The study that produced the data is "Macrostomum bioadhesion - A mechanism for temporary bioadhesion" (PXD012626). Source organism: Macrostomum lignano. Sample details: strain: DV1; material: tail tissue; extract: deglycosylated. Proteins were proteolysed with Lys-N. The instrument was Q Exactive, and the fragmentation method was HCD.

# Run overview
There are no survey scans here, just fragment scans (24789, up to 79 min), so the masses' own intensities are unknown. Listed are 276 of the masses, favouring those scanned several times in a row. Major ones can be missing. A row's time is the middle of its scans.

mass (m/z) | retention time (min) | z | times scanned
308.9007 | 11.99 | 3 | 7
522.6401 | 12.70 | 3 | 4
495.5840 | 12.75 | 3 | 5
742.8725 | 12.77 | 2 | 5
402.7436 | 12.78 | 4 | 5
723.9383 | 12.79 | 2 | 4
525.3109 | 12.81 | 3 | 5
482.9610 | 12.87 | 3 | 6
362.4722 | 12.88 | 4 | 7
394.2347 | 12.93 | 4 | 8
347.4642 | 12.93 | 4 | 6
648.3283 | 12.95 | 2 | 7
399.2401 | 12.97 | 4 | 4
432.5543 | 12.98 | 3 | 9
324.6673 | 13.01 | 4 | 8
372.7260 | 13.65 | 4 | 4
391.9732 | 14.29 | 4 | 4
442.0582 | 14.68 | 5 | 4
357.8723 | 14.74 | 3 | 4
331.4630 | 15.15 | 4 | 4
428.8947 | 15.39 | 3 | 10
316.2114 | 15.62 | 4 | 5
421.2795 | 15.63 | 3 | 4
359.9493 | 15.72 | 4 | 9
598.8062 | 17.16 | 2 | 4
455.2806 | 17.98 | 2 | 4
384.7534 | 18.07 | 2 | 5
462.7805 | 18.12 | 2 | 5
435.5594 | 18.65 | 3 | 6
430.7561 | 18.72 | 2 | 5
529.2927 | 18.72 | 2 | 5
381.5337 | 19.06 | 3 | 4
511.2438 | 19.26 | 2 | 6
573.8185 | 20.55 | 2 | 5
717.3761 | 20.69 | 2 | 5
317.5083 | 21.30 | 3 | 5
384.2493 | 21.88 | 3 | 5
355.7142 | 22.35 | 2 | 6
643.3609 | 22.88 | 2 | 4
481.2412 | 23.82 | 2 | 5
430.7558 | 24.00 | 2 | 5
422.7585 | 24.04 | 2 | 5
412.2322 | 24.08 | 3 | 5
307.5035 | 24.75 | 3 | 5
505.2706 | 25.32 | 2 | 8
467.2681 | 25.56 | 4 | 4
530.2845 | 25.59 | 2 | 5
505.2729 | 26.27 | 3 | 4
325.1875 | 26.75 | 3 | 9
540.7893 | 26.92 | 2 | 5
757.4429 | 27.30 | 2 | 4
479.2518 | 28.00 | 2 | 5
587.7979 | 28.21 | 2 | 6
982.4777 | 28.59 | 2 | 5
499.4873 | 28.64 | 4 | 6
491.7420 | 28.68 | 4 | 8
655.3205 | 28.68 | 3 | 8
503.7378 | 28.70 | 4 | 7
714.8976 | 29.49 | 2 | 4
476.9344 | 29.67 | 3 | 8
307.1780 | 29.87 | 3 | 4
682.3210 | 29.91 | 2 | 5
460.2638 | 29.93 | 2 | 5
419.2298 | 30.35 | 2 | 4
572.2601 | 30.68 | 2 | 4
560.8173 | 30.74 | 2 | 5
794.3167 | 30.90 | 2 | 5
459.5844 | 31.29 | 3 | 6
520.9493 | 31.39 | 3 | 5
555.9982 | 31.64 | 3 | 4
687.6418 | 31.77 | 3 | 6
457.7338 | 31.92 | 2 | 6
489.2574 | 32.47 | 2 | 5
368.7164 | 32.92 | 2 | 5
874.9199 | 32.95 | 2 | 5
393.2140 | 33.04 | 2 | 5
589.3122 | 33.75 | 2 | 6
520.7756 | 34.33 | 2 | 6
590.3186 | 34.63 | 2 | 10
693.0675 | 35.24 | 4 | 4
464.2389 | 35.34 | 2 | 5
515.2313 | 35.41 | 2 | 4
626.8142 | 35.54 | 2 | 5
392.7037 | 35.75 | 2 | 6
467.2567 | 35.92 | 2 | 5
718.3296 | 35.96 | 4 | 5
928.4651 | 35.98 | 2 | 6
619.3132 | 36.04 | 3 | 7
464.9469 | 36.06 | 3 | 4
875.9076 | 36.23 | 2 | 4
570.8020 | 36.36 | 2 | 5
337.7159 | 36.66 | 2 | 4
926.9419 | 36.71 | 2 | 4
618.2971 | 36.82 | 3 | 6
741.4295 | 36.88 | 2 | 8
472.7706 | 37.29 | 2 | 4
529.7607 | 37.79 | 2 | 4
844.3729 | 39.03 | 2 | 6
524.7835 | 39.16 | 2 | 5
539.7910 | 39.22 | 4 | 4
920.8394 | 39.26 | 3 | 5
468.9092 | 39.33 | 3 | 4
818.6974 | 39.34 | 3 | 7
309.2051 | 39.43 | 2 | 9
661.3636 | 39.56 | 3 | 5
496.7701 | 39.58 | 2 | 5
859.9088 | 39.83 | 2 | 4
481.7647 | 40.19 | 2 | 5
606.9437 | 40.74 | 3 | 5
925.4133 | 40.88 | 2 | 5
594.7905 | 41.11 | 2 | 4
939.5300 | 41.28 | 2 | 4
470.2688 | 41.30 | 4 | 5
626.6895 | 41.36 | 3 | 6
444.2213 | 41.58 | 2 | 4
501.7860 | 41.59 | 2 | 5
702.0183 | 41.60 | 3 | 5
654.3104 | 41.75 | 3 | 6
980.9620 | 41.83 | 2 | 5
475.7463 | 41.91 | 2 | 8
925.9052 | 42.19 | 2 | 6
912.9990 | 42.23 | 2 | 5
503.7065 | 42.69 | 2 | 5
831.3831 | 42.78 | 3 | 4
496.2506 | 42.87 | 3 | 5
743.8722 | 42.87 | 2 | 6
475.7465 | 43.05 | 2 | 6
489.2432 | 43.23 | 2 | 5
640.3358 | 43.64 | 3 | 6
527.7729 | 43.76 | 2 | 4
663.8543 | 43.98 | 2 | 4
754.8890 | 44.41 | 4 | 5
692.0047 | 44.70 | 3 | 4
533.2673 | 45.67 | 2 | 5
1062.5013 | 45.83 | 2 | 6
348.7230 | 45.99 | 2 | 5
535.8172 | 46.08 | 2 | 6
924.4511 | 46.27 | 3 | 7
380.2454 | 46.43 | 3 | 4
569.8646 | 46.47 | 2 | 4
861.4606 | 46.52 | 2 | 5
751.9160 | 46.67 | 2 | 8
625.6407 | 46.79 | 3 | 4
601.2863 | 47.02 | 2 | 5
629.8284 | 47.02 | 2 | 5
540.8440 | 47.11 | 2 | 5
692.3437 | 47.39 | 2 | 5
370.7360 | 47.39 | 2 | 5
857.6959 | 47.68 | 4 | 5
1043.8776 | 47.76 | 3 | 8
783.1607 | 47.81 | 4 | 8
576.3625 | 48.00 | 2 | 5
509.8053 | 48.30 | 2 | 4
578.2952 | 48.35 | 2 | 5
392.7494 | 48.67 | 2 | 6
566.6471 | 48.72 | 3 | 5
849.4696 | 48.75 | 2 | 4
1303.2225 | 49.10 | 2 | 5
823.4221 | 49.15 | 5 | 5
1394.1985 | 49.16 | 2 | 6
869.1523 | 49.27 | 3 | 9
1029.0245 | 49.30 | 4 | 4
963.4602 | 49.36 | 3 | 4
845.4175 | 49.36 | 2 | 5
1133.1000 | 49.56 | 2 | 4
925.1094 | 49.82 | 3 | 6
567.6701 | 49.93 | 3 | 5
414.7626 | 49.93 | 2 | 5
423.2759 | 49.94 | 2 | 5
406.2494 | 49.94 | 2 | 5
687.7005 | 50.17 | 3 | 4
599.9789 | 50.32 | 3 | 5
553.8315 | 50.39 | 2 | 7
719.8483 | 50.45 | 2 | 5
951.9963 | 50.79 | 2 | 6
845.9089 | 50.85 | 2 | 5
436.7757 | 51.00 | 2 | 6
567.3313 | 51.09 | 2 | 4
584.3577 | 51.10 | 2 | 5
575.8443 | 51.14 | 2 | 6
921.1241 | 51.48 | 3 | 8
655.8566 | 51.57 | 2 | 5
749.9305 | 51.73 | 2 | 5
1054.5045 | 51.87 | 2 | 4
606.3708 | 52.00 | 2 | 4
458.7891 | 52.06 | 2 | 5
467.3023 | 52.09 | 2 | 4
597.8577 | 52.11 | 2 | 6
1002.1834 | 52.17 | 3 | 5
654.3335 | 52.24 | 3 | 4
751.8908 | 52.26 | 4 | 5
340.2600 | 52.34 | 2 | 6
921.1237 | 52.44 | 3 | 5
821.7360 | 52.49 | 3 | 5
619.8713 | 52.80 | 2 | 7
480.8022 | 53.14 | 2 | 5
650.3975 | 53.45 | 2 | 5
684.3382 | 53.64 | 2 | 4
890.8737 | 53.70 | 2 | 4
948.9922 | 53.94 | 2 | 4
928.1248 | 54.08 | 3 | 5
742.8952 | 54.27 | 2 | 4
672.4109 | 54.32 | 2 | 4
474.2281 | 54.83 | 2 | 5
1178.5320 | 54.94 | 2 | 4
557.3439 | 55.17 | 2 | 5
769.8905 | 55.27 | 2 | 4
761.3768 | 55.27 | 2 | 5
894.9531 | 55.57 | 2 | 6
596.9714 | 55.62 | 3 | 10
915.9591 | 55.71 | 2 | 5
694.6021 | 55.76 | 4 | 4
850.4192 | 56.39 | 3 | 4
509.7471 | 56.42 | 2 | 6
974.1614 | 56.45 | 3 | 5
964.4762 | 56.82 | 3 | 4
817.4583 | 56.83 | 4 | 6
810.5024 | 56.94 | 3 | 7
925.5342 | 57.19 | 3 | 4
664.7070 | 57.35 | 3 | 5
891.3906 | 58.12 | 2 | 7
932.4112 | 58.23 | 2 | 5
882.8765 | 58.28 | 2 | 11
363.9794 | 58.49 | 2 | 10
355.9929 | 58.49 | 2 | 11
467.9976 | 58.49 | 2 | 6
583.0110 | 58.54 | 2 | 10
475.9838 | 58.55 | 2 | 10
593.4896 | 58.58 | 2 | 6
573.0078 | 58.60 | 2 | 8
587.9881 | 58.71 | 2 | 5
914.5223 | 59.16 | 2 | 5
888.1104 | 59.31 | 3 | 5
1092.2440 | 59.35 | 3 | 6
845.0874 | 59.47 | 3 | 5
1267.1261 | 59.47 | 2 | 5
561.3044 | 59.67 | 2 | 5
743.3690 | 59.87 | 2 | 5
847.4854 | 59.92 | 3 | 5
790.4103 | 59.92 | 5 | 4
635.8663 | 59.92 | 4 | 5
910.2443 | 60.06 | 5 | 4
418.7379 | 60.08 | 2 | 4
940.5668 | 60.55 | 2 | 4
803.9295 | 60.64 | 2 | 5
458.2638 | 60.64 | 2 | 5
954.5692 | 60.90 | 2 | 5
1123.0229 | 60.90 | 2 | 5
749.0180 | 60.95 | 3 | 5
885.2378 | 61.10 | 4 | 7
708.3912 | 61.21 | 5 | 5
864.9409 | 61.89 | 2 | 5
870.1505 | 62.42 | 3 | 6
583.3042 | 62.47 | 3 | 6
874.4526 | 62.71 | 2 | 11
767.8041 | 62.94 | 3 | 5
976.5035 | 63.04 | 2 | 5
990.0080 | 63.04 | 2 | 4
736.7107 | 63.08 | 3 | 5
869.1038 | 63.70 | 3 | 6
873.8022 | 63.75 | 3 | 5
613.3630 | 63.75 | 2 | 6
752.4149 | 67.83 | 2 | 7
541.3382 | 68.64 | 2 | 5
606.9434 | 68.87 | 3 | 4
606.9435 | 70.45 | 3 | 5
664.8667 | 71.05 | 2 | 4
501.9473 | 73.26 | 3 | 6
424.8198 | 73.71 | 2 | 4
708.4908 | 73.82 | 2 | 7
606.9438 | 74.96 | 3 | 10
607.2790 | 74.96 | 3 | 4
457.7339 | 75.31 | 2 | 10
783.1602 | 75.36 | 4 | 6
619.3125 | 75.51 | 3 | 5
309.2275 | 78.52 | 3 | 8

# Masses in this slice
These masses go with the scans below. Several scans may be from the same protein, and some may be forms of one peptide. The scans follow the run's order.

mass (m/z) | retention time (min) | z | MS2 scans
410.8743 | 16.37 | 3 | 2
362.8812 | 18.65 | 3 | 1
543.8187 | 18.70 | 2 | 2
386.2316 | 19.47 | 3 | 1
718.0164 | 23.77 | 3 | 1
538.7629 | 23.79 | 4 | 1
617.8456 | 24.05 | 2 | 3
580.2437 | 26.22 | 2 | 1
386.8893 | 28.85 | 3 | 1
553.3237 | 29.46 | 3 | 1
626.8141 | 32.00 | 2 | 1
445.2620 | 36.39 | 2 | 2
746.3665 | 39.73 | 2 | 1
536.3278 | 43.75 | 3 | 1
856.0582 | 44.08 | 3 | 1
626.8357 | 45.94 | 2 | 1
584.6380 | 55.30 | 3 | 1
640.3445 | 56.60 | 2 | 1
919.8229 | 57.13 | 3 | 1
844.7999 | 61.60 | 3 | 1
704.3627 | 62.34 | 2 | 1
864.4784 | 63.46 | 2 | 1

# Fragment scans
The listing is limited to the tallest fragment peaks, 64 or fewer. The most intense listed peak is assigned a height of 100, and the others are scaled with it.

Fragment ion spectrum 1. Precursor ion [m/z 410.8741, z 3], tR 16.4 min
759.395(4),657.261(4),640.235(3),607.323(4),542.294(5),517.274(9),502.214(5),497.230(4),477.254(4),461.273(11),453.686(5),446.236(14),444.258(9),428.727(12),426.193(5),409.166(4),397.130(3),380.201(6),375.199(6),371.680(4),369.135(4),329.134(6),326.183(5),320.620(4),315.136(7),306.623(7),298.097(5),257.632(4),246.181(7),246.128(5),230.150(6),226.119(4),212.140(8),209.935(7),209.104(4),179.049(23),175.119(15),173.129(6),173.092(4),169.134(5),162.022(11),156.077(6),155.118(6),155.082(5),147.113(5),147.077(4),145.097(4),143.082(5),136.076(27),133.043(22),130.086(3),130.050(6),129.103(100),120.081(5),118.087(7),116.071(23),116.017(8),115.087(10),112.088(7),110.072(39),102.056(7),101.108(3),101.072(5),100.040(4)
Annotated peaks: 118.09 (y1+); 246.18 (y2+); 461.27 (y5+); 426.19 (b3+); 497.23 (b4+); 657.26 (b5+); 329.13 (b5++); 409.17 (b3-NH3+); 640.24 (b5-NH3+); 320.62 (b5-NH3++); 101.11 (a1+); 110.07 (imm H); 133.04 (imm C(cam))
Best match: KC(cam)HAC(cam)IGGTKV
Assignment confidence: 95%
Alternative assignments: none

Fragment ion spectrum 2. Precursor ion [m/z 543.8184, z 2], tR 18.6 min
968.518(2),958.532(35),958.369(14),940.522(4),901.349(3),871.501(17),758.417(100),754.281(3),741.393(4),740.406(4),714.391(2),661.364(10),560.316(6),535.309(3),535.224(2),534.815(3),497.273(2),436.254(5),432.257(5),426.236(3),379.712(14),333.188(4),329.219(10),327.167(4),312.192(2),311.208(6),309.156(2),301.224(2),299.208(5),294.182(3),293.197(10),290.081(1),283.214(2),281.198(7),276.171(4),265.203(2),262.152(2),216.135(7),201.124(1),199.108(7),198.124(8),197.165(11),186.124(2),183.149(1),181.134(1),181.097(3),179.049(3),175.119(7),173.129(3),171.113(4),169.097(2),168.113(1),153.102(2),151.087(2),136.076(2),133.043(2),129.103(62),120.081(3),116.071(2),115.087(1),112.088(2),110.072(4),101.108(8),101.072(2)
Annotated peaks: 175.12 (y1+); 262.15 (y2+); 333.19 (y3+); 432.26 (y4+); 560.32 (y5+); 661.36 (y6+); 758.42 (y7+); 379.71 (y7++); 871.50 (y8+); 436.25 (y8++); 958.53 (y9+); 216.14 (b2+); 329.22 (b3+); 740.41 (y7-H2O+); 741.39 (y7-NH3+); 940.52 (y9-H2O+); 198.12 (b2-H2O+); 199.11 (b2-NH3+); 311.21 (b3-H2O+); 312.19 (b3-NH3+); 101.11 (a1+); 301.22 (a3+); 534.82 (p-H2O++); 535.31 (p-NH3++); 171.11 (internal VA); 173.13 (internal SL-CO); 201.12 (internal SL); 309.16 (internal PTQ-H2O); 327.17 (internal PTQ); 426.24 (internal PTQV); 497.27 (internal PTQVA); 101.07 (imm Q); 112.09 (imm R-NH3)
Best match: KSLPTQVASR
Assignment confidence: 99%
Alternative assignments: none

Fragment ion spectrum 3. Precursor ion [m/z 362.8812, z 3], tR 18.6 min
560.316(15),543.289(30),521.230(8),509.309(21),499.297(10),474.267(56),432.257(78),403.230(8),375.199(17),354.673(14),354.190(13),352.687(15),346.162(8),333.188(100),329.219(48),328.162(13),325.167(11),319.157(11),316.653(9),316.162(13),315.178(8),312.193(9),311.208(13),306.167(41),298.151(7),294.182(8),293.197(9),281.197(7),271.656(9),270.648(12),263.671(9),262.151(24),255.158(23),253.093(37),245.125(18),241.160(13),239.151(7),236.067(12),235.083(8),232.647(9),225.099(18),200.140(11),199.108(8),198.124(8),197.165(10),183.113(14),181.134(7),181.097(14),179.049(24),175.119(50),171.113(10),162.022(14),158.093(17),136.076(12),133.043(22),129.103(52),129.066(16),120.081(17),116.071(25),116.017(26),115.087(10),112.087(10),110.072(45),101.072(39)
The same neutral mass as scan 2, in a different charge state and at about the same time. The peaks in common include that scan's b3+, y1+, y2+, y3+, y4+ and y5+.
Annotated peaks: 175.12 (y1+); 262.15 (y2+); 333.19 (y3+); 432.26 (y4+); 560.32 (y5+); 329.22 (b3+); 158.09 (y1-NH3+); 245.13 (y2-NH3+); 315.18 (y3-H2O+); 316.16 (y3-NH3+); 543.29 (y5-NH3+); 271.66 (y5-H2O++); 198.12 (b2-H2O+); 199.11 (b2-NH3+); 311.21 (b3-H2O+); 312.19 (b3-NH3+); 509.31 (b5-H2O+); 255.16 (b5-H2O++); 101.07 (imm Q); 112.09 (imm R-NH3)
Best match: KSLPTQVASR
Assignment confidence: 99%
Alternative assignments: none

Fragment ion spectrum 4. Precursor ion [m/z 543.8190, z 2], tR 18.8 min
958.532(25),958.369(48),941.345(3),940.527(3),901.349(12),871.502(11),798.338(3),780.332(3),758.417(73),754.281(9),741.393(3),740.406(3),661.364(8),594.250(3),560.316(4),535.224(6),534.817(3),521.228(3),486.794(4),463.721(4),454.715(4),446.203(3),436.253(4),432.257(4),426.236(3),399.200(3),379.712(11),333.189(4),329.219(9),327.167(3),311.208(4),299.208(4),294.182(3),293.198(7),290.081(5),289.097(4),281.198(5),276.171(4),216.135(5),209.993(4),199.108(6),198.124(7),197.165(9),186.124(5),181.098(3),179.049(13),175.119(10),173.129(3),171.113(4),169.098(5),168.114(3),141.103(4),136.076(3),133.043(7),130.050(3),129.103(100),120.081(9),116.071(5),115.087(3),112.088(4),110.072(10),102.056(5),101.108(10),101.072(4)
Same precursor as scan 2 and at about the same time. The peaks in common include that scan's y4+, y5+, y6+, y7+, y7++, y8+, y8++ and y9+.
Annotated peaks: 175.12 (y1+); 333.19 (y3+); 432.26 (y4+); 560.32 (y5+); 661.36 (y6+); 758.42 (y7+); 379.71 (y7++); 871.50 (y8+); 436.25 (y8++); 958.53 (y9+); 216.14 (b2+); 329.22 (b3+); 740.41 (y7-H2O+); 741.39 (y7-NH3+); 940.53 (y9-H2O+); 198.12 (b2-H2O+); 199.11 (b2-NH3+); 311.21 (b3-H2O+); 101.11 (a1+); 534.82 (p-H2O++); 327.17 (internal PTQ); 426.24 (internal PTQV); 101.07 (imm Q); 112.09 (imm R-NH3)
Best match: KSLPTQVASR
Assignment confidence: 99%
Alternative assignments: none

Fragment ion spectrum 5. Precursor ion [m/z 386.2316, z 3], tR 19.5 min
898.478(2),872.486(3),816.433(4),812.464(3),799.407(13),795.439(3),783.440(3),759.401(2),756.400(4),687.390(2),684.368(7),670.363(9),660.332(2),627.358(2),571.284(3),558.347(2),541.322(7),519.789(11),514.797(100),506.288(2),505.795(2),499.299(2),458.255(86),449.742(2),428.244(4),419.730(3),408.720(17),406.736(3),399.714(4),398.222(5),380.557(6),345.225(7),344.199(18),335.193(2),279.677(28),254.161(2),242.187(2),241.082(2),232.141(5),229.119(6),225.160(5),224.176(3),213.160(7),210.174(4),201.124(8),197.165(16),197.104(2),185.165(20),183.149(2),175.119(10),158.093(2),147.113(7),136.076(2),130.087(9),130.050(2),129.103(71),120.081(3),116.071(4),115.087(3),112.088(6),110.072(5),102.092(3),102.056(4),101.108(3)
Annotated peaks: 175.12 (y1+); 232.14 (y2+); 345.23 (y3+); 558.35 (y5+); 279.68 (y5++); 687.39 (y6+); 344.20 (y6++); 816.43 (y7+); 408.72 (y7++); 458.26 (y8++); 514.80 (y9++); 242.19 (b2+); 812.46 (b7+); 406.74 (b7++); 158.09 (y1-NH3+); 541.32 (y5-NH3+); 670.36 (y6-NH3+); 335.19 (y6-H2O++); 799.41 (y7-NH3+); 399.71 (y7-H2O++); 898.48 (y8-NH3+); 449.74 (y8-NH3++); 505.80 (y9-H2O++); 506.29 (y9-NH3++); 224.18 (b2-H2O+); 225.16 (b2-NH3+); 795.44 (b7-NH3+); 398.22 (b7-NH3++); 101.11 (a1+); 380.56 (p-NH3+++); 185.17 (internal LV-CO); 201.12 (internal VE-CO); 213.16 (internal LV); 229.12 (internal VE); 102.06 (imm E); 112.09 (imm R-NH3)
Best match: KLVEEGRLGR
Assignment confidence: 99%
Alternative assignments: none

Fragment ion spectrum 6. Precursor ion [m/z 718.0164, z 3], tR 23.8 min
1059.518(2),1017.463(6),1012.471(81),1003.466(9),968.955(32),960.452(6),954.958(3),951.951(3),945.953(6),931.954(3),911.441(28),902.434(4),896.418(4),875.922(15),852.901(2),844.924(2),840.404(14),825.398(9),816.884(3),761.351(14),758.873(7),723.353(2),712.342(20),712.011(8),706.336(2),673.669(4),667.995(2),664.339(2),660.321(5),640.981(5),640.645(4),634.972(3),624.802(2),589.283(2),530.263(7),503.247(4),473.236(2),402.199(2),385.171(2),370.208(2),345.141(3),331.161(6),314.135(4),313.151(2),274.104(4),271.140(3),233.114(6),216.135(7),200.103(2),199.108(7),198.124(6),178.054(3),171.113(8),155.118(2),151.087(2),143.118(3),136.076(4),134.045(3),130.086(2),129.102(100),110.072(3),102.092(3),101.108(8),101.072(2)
Annotated peaks: 134.05 (y1+); 233.11 (y2+); 503.25 (y5+); 1059.52 (y9+); 530.26 (y9++); 723.35 (y13++); 758.87 (y14++); 840.40 (y15++); 875.92 (y16++); 911.44 (y17++); 968.96 (y18++); 1012.47 (y19++); 216.14 (b2+); 331.16 (b3+); 402.20 (b4+); 473.24 (b5+); 825.40 (b15++); 902.43 (y17-H2O++); 1003.47 (y19-H2O++); 198.12 (b2-H2O+); 199.11 (b2-NH3+); 313.15 (b3-H2O+); 314.14 (b3-NH3+); 385.17 (b4-NH3+); 816.88 (b15-NH3++); 951.95 (b18-NH3++); 101.11 (a1+); 712.01 (p-H2O+++); 712.34 (p-NH3+++); 143.12 (internal AV-CO); 171.11 (internal AV); 200.10 (internal QA); 271.14 (internal QAA); 274.10 (internal SDA); 345.14 (internal SDAA); 370.21 (internal QAAV); 101.07 (imm Q); 136.08 (imm Y)
Best match: KSDAAYAVSAERREDQAAVD
Assignment confidence: 99%
Alternative assignments: none

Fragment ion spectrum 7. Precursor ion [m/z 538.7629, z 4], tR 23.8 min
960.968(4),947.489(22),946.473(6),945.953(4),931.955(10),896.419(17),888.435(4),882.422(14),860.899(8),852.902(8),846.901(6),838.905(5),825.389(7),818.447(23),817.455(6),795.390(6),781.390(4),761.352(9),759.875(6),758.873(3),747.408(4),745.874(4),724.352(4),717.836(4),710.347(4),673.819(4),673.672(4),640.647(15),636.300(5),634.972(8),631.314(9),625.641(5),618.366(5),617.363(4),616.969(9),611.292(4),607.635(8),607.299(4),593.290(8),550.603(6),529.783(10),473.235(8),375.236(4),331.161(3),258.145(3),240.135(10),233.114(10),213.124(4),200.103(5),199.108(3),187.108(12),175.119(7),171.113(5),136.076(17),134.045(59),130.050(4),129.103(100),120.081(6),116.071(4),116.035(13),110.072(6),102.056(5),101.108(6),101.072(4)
The same neutral mass as scan 6, in a different charge state and at about the same time. The peaks in common include that scan's b3+, b5+, y1+, y2+ and y14++.
Annotated peaks: 134.05 (y1+); 233.11 (y2+); 673.82 (y12++); 758.87 (y14++); 331.16 (b3+); 473.24 (b5+); 636.30 (b6+); 550.60 (b15+++); 593.29 (b16+++); 616.97 (b17+++); 640.65 (b18+++); 673.67 (b19+++); 116.04 (y1-H2O+); 199.11 (b2-NH3+); 946.47 (b10-H2O+); 101.11 (a1+); 240.14 (internal AVS-H2O); 258.15 (internal AVS); 101.07 (imm Q); 102.06 (imm E); 136.08 (imm Y)
Best match: KSDAAYAVSAERREDQAAVD
Assignment confidence: 90%
Alternative assignments: none

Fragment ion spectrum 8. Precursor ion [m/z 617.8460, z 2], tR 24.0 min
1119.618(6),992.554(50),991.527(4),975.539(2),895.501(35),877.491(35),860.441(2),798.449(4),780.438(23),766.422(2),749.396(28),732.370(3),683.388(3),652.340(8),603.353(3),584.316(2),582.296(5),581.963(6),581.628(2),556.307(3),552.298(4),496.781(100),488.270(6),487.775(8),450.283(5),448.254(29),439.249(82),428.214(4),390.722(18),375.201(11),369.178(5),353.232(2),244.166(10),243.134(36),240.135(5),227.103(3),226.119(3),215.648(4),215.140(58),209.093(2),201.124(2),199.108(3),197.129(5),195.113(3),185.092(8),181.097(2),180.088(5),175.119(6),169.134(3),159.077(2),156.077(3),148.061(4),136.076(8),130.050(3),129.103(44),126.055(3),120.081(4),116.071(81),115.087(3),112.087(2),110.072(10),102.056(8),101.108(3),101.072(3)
Annotated peaks: nothing assigned
Best match: unknown

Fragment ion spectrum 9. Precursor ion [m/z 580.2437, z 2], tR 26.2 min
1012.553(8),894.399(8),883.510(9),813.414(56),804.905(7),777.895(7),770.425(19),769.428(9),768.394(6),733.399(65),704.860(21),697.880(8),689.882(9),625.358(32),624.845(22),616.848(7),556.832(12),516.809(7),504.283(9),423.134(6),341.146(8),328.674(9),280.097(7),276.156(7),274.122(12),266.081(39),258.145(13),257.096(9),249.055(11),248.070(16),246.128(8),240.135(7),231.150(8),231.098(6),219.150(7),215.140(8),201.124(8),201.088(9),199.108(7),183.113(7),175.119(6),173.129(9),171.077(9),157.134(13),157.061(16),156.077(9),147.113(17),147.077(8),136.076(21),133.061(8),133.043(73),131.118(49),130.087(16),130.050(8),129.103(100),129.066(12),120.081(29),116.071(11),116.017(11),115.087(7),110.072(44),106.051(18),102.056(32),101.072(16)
Annotated peaks: 106.05 (y1+); 266.08 (y2+); 504.28 (b4+); 894.40 (b7+); 248.07 (y2-H2O+); 102.06 (imm E); 120.08 (imm F); 133.04 (imm C(cam))
Best match: KIFDC(cam)TEC(cam)S
Assignment confidence: 90%
Alternative assignments: none

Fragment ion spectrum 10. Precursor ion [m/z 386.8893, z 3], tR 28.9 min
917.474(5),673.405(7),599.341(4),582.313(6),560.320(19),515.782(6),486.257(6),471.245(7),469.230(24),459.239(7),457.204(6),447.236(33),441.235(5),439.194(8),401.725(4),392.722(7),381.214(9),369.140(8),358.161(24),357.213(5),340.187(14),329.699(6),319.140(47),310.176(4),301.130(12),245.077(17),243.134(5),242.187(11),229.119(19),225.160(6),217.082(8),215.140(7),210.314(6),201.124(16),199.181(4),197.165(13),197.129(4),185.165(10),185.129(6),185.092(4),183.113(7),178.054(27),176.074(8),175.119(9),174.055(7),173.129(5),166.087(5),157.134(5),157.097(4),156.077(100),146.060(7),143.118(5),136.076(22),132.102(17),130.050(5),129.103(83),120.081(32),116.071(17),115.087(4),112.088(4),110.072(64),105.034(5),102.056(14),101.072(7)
Annotated peaks: 156.08 (y1+); 319.14 (y2+); 447.24 (y3+); 560.32 (y4+); 673.41 (y5+); 401.73 (y6++); 917.47 (y7+); 459.24 (y7++); 515.78 (y8++); 242.19 (b2+); 357.21 (b3+); 486.26 (b4+); 599.34 (b5+); 301.13 (y2-H2O+); 392.72 (y6-H2O++); 225.16 (b2-NH3+); 340.19 (b3-NH3+); 469.23 (b4-NH3+); 582.31 (b5-NH3+); 381.21 (p-NH3+++); 201.12 (internal LD-CO); 215.14 (internal EL-CO); 217.08 (internal DE-CO); 229.12 (internal LD); 243.13 (internal EL); 245.08 (internal DE); 358.16 (internal LDE); 471.25 (internal LDEL); 102.06 (imm E); 110.07 (imm H); 136.08 (imm Y)
Best match: KLDELIKYH
Assignment confidence: 99%
Alternative assignments: none

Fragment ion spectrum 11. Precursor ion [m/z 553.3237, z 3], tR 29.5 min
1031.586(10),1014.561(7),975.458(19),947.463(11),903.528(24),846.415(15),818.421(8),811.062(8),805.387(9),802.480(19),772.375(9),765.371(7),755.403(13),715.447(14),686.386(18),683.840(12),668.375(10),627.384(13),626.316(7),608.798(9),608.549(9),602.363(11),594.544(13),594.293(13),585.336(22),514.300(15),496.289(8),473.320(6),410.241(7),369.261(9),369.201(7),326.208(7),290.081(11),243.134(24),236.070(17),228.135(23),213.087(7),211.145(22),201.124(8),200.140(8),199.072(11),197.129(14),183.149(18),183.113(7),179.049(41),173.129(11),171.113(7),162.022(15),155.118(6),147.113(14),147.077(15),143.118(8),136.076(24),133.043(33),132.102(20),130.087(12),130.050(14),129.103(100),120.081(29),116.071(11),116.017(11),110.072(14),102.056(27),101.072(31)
Annotated peaks: 147.11 (y1+); 473.32 (y4+); 602.36 (y5+); 715.45 (y6+); 802.48 (y7+); 903.53 (y8+); 1031.59 (y9+); 200.14 (b2+); 514.30 (b5+); 627.38 (b6+); 129.10 (y1-H2O+); 130.09 (y1-NH3+); 201.12 (y2-NH3+); 585.34 (y5-NH3+); 1014.56 (y9-NH3+); 183.11 (b2-NH3+); 410.24 (b4-NH3+); 496.29 (b5-H2O+); 101.07 (imm Q); 102.06 (imm E)
Best match: KAVQSIQTSLERVAK
Assignment confidence: 99%
Alternative assignments: none

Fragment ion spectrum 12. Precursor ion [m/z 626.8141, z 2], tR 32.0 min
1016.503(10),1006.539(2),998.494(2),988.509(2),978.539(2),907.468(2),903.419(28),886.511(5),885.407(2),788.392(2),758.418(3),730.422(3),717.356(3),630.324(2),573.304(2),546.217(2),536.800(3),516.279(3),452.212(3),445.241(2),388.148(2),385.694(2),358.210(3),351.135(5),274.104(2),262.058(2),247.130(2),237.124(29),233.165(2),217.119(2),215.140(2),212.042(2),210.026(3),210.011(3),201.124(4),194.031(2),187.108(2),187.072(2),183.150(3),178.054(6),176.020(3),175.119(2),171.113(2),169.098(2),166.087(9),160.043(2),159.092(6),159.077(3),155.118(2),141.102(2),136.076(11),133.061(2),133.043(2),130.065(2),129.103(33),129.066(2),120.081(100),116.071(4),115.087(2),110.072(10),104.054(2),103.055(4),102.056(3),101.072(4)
Annotated peaks: 237.12 (y2+); 358.21 (b4+); 445.24 (b5+); 516.28 (b6+); 573.30 (b7+); 630.32 (b8+); 717.36 (b9+); 788.39 (b10+); 903.42 (b11+); 452.21 (b11++); 1016.50 (b12+); 385.69 (b10-H2O++); 885.41 (b11-H2O+); 998.49 (b12-H2O+); 988.51 (a12+); 101.07 (internal AG-CO); 129.07 (internal AG); 159.08 (internal SA); 187.07 (internal AD); 274.10 (internal SAD); 120.08 (imm F)
Best match: KSAASAGGSADIFA
Assignment confidence: 99%
Alternative assignments: none

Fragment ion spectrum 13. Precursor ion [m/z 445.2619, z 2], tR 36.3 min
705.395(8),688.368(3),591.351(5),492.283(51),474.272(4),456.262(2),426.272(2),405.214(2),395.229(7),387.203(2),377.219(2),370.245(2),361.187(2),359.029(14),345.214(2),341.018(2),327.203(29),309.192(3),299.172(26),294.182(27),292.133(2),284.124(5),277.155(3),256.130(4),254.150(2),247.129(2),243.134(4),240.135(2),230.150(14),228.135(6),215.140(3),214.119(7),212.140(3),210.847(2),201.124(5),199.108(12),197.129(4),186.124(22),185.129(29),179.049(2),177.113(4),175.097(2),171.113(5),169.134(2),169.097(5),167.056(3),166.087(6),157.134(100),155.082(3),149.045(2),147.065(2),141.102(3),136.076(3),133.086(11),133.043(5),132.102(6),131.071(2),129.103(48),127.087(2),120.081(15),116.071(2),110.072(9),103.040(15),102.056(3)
Annotated peaks: nothing assigned
Best match: no confident match

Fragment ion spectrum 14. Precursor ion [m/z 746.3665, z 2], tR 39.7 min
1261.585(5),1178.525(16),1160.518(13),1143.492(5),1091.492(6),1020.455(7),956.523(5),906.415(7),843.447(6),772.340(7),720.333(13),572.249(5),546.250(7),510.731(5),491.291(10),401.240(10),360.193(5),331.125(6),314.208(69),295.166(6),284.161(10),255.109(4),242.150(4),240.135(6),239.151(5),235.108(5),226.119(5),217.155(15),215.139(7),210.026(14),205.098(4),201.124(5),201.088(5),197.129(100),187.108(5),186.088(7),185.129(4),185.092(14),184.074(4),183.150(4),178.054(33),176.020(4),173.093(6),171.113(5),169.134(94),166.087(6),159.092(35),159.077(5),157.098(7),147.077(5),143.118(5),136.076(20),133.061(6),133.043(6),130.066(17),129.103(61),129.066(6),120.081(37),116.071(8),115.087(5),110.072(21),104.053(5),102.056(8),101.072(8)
Annotated peaks: 217.16 (y2+); 314.21 (y3+); 401.24 (y4+); 720.33 (b6+); 906.42 (b7+); 1020.46 (b8+); 510.73 (b8++); 1091.49 (b9+); 546.25 (b9++); 1178.53 (b10+); 239.15 (b2-H2O+); 240.14 (b2-NH3+); 1160.52 (b10-H2O+); 284.16 (internal SPV); 101.07 (imm Q); 120.08 (imm F); 159.09 (imm W)
Best match: KQSFNDWNASPVV
Assignment confidence: 99%
Alternative assignments: none

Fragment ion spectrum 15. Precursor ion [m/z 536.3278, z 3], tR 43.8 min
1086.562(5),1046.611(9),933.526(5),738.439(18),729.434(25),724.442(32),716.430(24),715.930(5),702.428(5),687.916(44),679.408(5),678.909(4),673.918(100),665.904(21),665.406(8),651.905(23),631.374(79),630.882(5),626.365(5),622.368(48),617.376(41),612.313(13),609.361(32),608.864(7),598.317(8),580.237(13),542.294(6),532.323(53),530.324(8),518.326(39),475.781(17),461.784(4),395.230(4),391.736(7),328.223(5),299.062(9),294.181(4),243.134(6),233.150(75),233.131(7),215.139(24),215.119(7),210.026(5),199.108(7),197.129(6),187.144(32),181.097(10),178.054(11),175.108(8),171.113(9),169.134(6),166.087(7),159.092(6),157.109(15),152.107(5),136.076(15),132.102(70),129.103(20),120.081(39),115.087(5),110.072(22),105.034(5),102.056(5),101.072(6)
Annotated peaks: nothing assigned
Best match: no peptide assigned

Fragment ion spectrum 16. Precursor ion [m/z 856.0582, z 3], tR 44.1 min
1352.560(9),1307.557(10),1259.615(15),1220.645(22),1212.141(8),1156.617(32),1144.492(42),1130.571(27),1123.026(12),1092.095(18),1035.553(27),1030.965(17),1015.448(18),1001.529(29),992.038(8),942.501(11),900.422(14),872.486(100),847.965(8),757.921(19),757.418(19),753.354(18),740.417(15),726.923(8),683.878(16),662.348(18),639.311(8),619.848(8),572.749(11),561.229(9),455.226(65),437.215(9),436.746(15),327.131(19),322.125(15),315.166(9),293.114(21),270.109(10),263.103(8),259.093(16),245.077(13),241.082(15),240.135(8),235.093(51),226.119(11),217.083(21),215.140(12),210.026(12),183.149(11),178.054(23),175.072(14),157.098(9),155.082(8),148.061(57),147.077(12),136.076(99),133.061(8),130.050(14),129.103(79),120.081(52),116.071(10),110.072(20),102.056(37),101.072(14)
Annotated peaks: 148.06 (y1+); 235.09 (y2+); 322.13 (y3+); 662.35 (y6+); 872.49 (y8+); 436.75 (y8++); 1001.53 (y9+); 1130.57 (y10+); 1259.62 (y11+); 455.23 (b5+); 639.31 (b7+); 753.35 (b8+); 900.42 (b9+); 1015.45 (b10+); 1144.49 (b11+); 572.75 (b11++); 1307.56 (b12+); 1030.97 (b18++); 1123.03 (b20++); 130.05 (y1-H2O+); 217.08 (y2-H2O+); 757.42 (y7-H2O+); 437.22 (b5-H2O+); 147.08 (internal SS-CO); 155.08 (internal GP); 175.07 (internal SS); 241.08 (internal EE-H2O); 245.08 (internal DE); 259.09 (internal EE); 263.10 (internal FD); 270.11 (internal PGD); 293.11 (internal EY); 327.13 (internal GPGD); 561.23 (internal PSNFD); 102.06 (imm E); 120.08 (imm F); 136.08 (imm Y)
Best match: KGPGDPSNFDEYEEEPLRIASSE
Assignment confidence: 99%
Alternative assignments: none

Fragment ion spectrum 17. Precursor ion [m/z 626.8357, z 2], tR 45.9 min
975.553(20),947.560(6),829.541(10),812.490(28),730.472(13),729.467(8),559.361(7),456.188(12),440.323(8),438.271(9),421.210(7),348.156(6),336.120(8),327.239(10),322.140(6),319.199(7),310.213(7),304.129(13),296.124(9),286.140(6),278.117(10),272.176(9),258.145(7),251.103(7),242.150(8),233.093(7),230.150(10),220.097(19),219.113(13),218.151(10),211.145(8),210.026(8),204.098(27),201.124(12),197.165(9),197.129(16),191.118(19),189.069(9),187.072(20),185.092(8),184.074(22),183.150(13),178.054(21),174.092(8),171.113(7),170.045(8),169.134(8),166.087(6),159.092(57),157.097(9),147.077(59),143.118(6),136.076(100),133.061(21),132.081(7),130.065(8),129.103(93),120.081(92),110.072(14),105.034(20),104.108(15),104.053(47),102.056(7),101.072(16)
Annotated peaks: 147.08 (y2+); 278.12 (y3+); 327.24 (b3+); 440.32 (b4+); 812.49 (b8+); 975.55 (b9+); 211.15 (b2-NH3+); 310.21 (b3-NH3+); 947.56 (a9+); 258.15 (internal SLG); 286.14 (internal LGD); 336.12 (internal GDY); 104.05 (imm M); 136.08 (imm Y)
Best match: KVVLSLGDYMGA
Assignment confidence: 90%
Alternative assignments: none

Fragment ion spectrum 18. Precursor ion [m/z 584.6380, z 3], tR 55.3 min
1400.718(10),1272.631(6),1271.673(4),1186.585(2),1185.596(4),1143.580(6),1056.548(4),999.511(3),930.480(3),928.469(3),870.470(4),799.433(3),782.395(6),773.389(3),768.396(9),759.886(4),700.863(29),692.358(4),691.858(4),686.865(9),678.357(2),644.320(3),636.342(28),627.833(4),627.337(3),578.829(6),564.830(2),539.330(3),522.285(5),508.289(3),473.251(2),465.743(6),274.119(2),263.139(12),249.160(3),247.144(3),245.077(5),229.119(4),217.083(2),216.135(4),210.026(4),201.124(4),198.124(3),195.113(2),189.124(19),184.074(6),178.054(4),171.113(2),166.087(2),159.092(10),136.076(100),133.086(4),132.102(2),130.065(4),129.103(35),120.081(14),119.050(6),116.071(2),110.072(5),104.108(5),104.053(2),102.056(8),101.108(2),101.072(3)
Annotated peaks: 189.12 (y2+); 216.14 (b2+); 473.25 (b4+); 930.48 (b8+); 465.74 (b8++); 522.29 (b9++); 578.83 (b10++); 1271.67 (b11+); 636.34 (b11++); 1400.72 (b12+); 700.86 (b12++); 782.40 (b13++); 171.11 (y2-H2O+); 759.89 (y13-H2O++); 198.12 (b2-H2O+); 627.34 (b11-H2O++); 627.83 (b11-NH3++); 691.86 (b12-H2O++); 773.39 (b13-H2O++); 101.11 (a1+); 201.12 (internal DI-CO); 217.08 (internal DE-CO); 229.12 (internal DI); 245.08 (internal DE); 274.12 (internal SW); 102.06 (imm E); 136.08 (imm Y); 159.09 (imm W); 692.36 (b12-H2O++ iso1)
Best match: KSWASVRDILDEYIG
Assignment confidence: 99%
Alternative assignments: none

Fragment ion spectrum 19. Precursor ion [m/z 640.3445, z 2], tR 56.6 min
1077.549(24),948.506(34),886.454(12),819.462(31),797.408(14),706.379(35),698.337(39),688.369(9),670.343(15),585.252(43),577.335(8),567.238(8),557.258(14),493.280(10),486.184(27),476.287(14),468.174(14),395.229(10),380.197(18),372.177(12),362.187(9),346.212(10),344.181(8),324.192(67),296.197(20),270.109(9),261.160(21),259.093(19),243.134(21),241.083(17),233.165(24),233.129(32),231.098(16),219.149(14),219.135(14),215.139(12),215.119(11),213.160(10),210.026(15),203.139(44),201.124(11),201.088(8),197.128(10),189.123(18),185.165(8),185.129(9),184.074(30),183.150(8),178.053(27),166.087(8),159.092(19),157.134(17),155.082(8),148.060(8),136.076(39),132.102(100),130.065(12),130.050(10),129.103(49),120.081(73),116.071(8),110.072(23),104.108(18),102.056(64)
Annotated peaks: 132.10 (y1+); 203.14 (y2+); 476.29 (b4+); 577.34 (b5+); 706.38 (b6+); 819.46 (b7+); 948.51 (b8+); 1077.55 (b9+); 185.13 (y2-H2O+); 688.37 (b6-H2O+); 344.18 (internal TEL); 372.18 (internal ELE); 102.06 (imm E); 120.08 (imm F)
Best match: KTFVTELEEAL
Assignment confidence: 99%
Alternative assignments: none

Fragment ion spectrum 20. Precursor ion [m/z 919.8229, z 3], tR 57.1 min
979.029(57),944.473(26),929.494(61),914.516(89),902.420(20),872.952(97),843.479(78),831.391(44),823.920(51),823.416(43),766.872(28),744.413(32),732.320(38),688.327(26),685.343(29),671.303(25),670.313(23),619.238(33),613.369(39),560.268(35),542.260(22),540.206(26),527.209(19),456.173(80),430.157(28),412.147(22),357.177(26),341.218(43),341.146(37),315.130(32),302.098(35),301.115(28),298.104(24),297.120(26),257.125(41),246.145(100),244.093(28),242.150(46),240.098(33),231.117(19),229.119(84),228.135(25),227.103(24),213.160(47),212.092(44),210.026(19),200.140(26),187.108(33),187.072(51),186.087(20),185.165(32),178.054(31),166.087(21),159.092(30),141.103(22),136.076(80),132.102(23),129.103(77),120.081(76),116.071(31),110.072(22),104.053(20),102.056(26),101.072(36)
Annotated peaks: 132.10 (y1+); 246.15 (y2+); 560.27 (y5+); 688.33 (y6+); 129.10 (b2++); 613.37 (b5+); 744.41 (b6+); 843.48 (b7+); 914.52 (b8+); 685.34 (b12++); 766.87 (b13++); 823.42 (b14++); 872.95 (b15++); 929.49 (b16++); 979.03 (b17++); 228.14 (y2-H2O+); 229.12 (y2-NH3+); 357.18 (y3-H2O+); 542.26 (y5-H2O+); 670.31 (y6-H2O+); 671.30 (y6-NH3+); 185.17 (internal LV-CO); 186.09 (internal QG); 187.07 (internal GE); 213.16 (internal LV); 227.10 (internal PE); 231.12 (internal MV); 242.15 (internal IQ); 244.09 (internal NE); 257.13 (internal QQ); 297.12 (internal QGE-H2O); 301.12 (internal GEN); 315.13 (internal QGE); 341.15 (internal PEN); 341.22 (internal VIQ); 456.17 (internal PEND); 619.24 (internal PENDY); 732.32 (internal PENDYL); 101.07 (imm Q); 102.06 (imm E); 104.05 (imm M); 136.08 (imm Y); 823.92 (b14++ iso1)
Best match: KKNEIMVAPENDYLVIVIQQGENL
Assignment confidence: 99%
Alternative assignments: none

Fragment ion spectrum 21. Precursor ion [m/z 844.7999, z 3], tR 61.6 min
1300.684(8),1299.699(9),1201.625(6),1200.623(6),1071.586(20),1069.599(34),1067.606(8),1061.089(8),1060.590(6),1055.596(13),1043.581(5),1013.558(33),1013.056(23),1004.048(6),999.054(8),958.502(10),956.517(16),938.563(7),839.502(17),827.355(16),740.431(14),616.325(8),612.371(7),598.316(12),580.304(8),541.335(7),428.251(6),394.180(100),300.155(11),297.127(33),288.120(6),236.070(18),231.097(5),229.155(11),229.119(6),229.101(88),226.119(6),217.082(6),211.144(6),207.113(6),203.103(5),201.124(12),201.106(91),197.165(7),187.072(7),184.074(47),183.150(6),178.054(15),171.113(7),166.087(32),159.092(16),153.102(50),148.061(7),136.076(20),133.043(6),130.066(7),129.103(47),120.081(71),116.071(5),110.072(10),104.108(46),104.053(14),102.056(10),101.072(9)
Annotated peaks: 166.09 (y1+); 297.13 (y2+); 394.18 (y3+); 428.25 (b4+); 541.34 (b5+); 612.37 (b6+); 740.43 (b7+); 839.50 (b8+); 938.56 (b9+); 1067.61 (b10+); 956.52 (b17++); 1013.06 (b18++); 1069.60 (b19++); 1004.05 (b18-H2O++); 1060.59 (b19-H2O++); 1061.09 (b19-NH3++); 300.16 (internal IGE); 101.07 (imm Q); 102.06 (imm E); 104.05 (imm M); 120.08 (imm F); 1013.56 (b18++ iso1)
Best match: KIGELAQVVEPEFVRSELLPMF with an M+1 precursor
Assignment confidence: 90%
Alternative assignments: none

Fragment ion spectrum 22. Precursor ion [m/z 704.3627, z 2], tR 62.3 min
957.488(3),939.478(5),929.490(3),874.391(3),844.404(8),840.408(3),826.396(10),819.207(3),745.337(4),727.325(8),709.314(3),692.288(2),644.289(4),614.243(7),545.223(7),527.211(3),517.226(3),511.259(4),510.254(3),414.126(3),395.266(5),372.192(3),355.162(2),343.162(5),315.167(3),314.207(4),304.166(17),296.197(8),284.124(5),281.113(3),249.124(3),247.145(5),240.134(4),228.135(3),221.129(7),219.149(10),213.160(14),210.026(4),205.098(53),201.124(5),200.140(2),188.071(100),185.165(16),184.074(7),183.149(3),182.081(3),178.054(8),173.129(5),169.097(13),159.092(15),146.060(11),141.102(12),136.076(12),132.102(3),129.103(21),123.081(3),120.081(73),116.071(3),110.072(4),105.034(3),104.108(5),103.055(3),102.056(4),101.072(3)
Annotated peaks: 205.10 (y1+); 304.17 (y2+); 213.16 (b2+); 314.21 (b3+); 844.40 (b9+); 957.49 (b10+); 296.20 (b3-H2O+); 395.27 (b4-H2O+); 826.40 (b9-H2O+); 939.48 (b10-H2O+); 185.17 (a2+); 929.49 (a10+); 228.14 (internal GGI); 343.16 (internal DGGI); 120.08 (imm F); 159.09 (imm W)
Best match: IVTVSDDGGIFVW
Assignment confidence: 99%
Alternative assignments: none

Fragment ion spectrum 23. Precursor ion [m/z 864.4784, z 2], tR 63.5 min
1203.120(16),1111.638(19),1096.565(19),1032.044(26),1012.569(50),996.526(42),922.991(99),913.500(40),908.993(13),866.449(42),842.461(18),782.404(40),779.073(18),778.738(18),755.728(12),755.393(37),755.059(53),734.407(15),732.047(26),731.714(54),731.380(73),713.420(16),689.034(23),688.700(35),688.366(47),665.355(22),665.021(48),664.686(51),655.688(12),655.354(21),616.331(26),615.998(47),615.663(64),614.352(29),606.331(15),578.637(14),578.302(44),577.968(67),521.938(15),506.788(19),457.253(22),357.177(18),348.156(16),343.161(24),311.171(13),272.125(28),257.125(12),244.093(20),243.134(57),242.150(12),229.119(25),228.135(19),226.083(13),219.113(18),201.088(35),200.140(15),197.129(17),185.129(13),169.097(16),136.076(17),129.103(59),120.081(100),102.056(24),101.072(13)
Annotated peaks: 614.35 (b6+); 713.42 (b7+); 842.46 (b8+); 913.50 (b9+); 457.25 (b9++); 1012.57 (b10+); 506.79 (b10++); 1111.64 (b11+); 734.41 (b14++); 243.13 (y2-H2O+); 102.06 (imm E)
Best match: KSADLVVEAVVENLEL
Assignment confidence: 90%
Alternative assignments: none

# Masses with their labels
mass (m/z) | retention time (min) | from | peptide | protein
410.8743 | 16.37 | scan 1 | KC(cam)HAC(cam)IGGTKV | RNA helicase (A0A1I8IV29)
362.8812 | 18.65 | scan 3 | KSLPTQVASR | Large ribosomal subunit protein eL6 (A0A267FNM9)
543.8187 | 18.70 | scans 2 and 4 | KSLPTQVASR | Large ribosomal subunit protein eL6 (A0A267FNM9)
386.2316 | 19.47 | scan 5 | KLVEEGRLGR | 3-hydroxyacyl-CoA dehydrogenase (A0A267GF02)
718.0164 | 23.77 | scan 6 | KSDAAYAVSAERREDQAAVD | Large ribosomal subunit protein eL6 (A0A267FNM9)
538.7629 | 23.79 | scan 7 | KSDAAYAVSAERREDQAAVD | Large ribosomal subunit protein eL6 (A0A267FNM9)
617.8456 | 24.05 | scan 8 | unknown | -
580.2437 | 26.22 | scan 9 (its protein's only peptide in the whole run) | KIFDC(cam)TEC(cam)S | EF-hand domain-containing protein (A0A267DM99) (rests on one peptide)
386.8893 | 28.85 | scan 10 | KLDELIKYH | Uncharacterized protein (A0A267GBR5)
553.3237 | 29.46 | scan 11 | KAVQSIQTSLERVAK | 3-hydroxyacyl-CoA dehydrogenase (A0A267GF02)
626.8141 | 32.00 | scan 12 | KSAASAGGSADIFA | Large ribosomal subunit protein eL6 (A0A267FNM9)
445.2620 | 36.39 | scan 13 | unknown | -
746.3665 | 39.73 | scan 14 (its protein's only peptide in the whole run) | KQSFNDWNASPVV | Uncharacterized protein (A0A267E7W7) (rests on one peptide)
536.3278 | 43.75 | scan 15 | unknown | -
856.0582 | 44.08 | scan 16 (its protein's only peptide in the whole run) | KGPGDPSNFDEYEEEPLRIASSE | cAMP-dependent protein kinase (A0A267E497) (rests on one peptide)
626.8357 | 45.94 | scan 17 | KVVLSLGDYMGA | RNA helicase (A0A1I8IV29)
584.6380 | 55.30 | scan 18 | KSWASVRDILDEYIG | Uncharacterized protein (A0A267GBR5)
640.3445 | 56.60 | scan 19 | KTFVTELEEAL | Cilia- and flagella-associated protein 52 (A0A267FAQ3)
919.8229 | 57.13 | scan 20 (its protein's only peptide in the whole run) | KKNEIMVAPENDYLVIVIQQGENL | Dynein light chain roadblock (A0A267G903) (rests on one peptide)
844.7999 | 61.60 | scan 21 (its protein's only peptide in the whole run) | KIGELAQVVEPEFVRSELLPMF with an M+1 precursor | TOG domain-containing protein (A0A1I8H4X3) (rests on one peptide)
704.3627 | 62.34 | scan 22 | IVTVSDDGGIFVW | Cilia- and flagella-associated protein 52 (A0A267FAQ3)
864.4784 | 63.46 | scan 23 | KSADLVVEAVVENLEL | 3-hydroxyacyl-CoA dehydrogenase (A0A267GF02)

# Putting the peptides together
- Scans 1 and 17: 2 peptides of RNA helicase (A0A1I8IV29). These scans cover residues 483-505 of its 722 residues.
- Scans 2, 3, 4, 6, 7 and 12: 3 peptides of Large ribosomal subunit protein eL6 (BOX15_Mlig004575g4, A0A267FNM9). These scans cover residues 92-101 and 203-236 of its 273 residues.
- Scans 5, 11 and 23: 3 peptides of 3-hydroxyacyl-CoA dehydrogenase (BOX15_Mlig028036g2, A0A267GF02). These scans cover residues 61-75, 107-122 and 292-301 of its 317 residues.
- Scans 10 and 18: 2 peptides of Uncharacterized protein (BOX15_Mlig033710g1, A0A267GBR5). These scans cover residues 72-80 and 215-229 of its 247 residues.
- Scans 19 and 22: 2 peptides of Cilia- and flagella-associated protein 52 (BOX15_Mlig016849g1, A0A267FAQ3). These scans cover residues 504-514 and 659-671 of its 675 residues.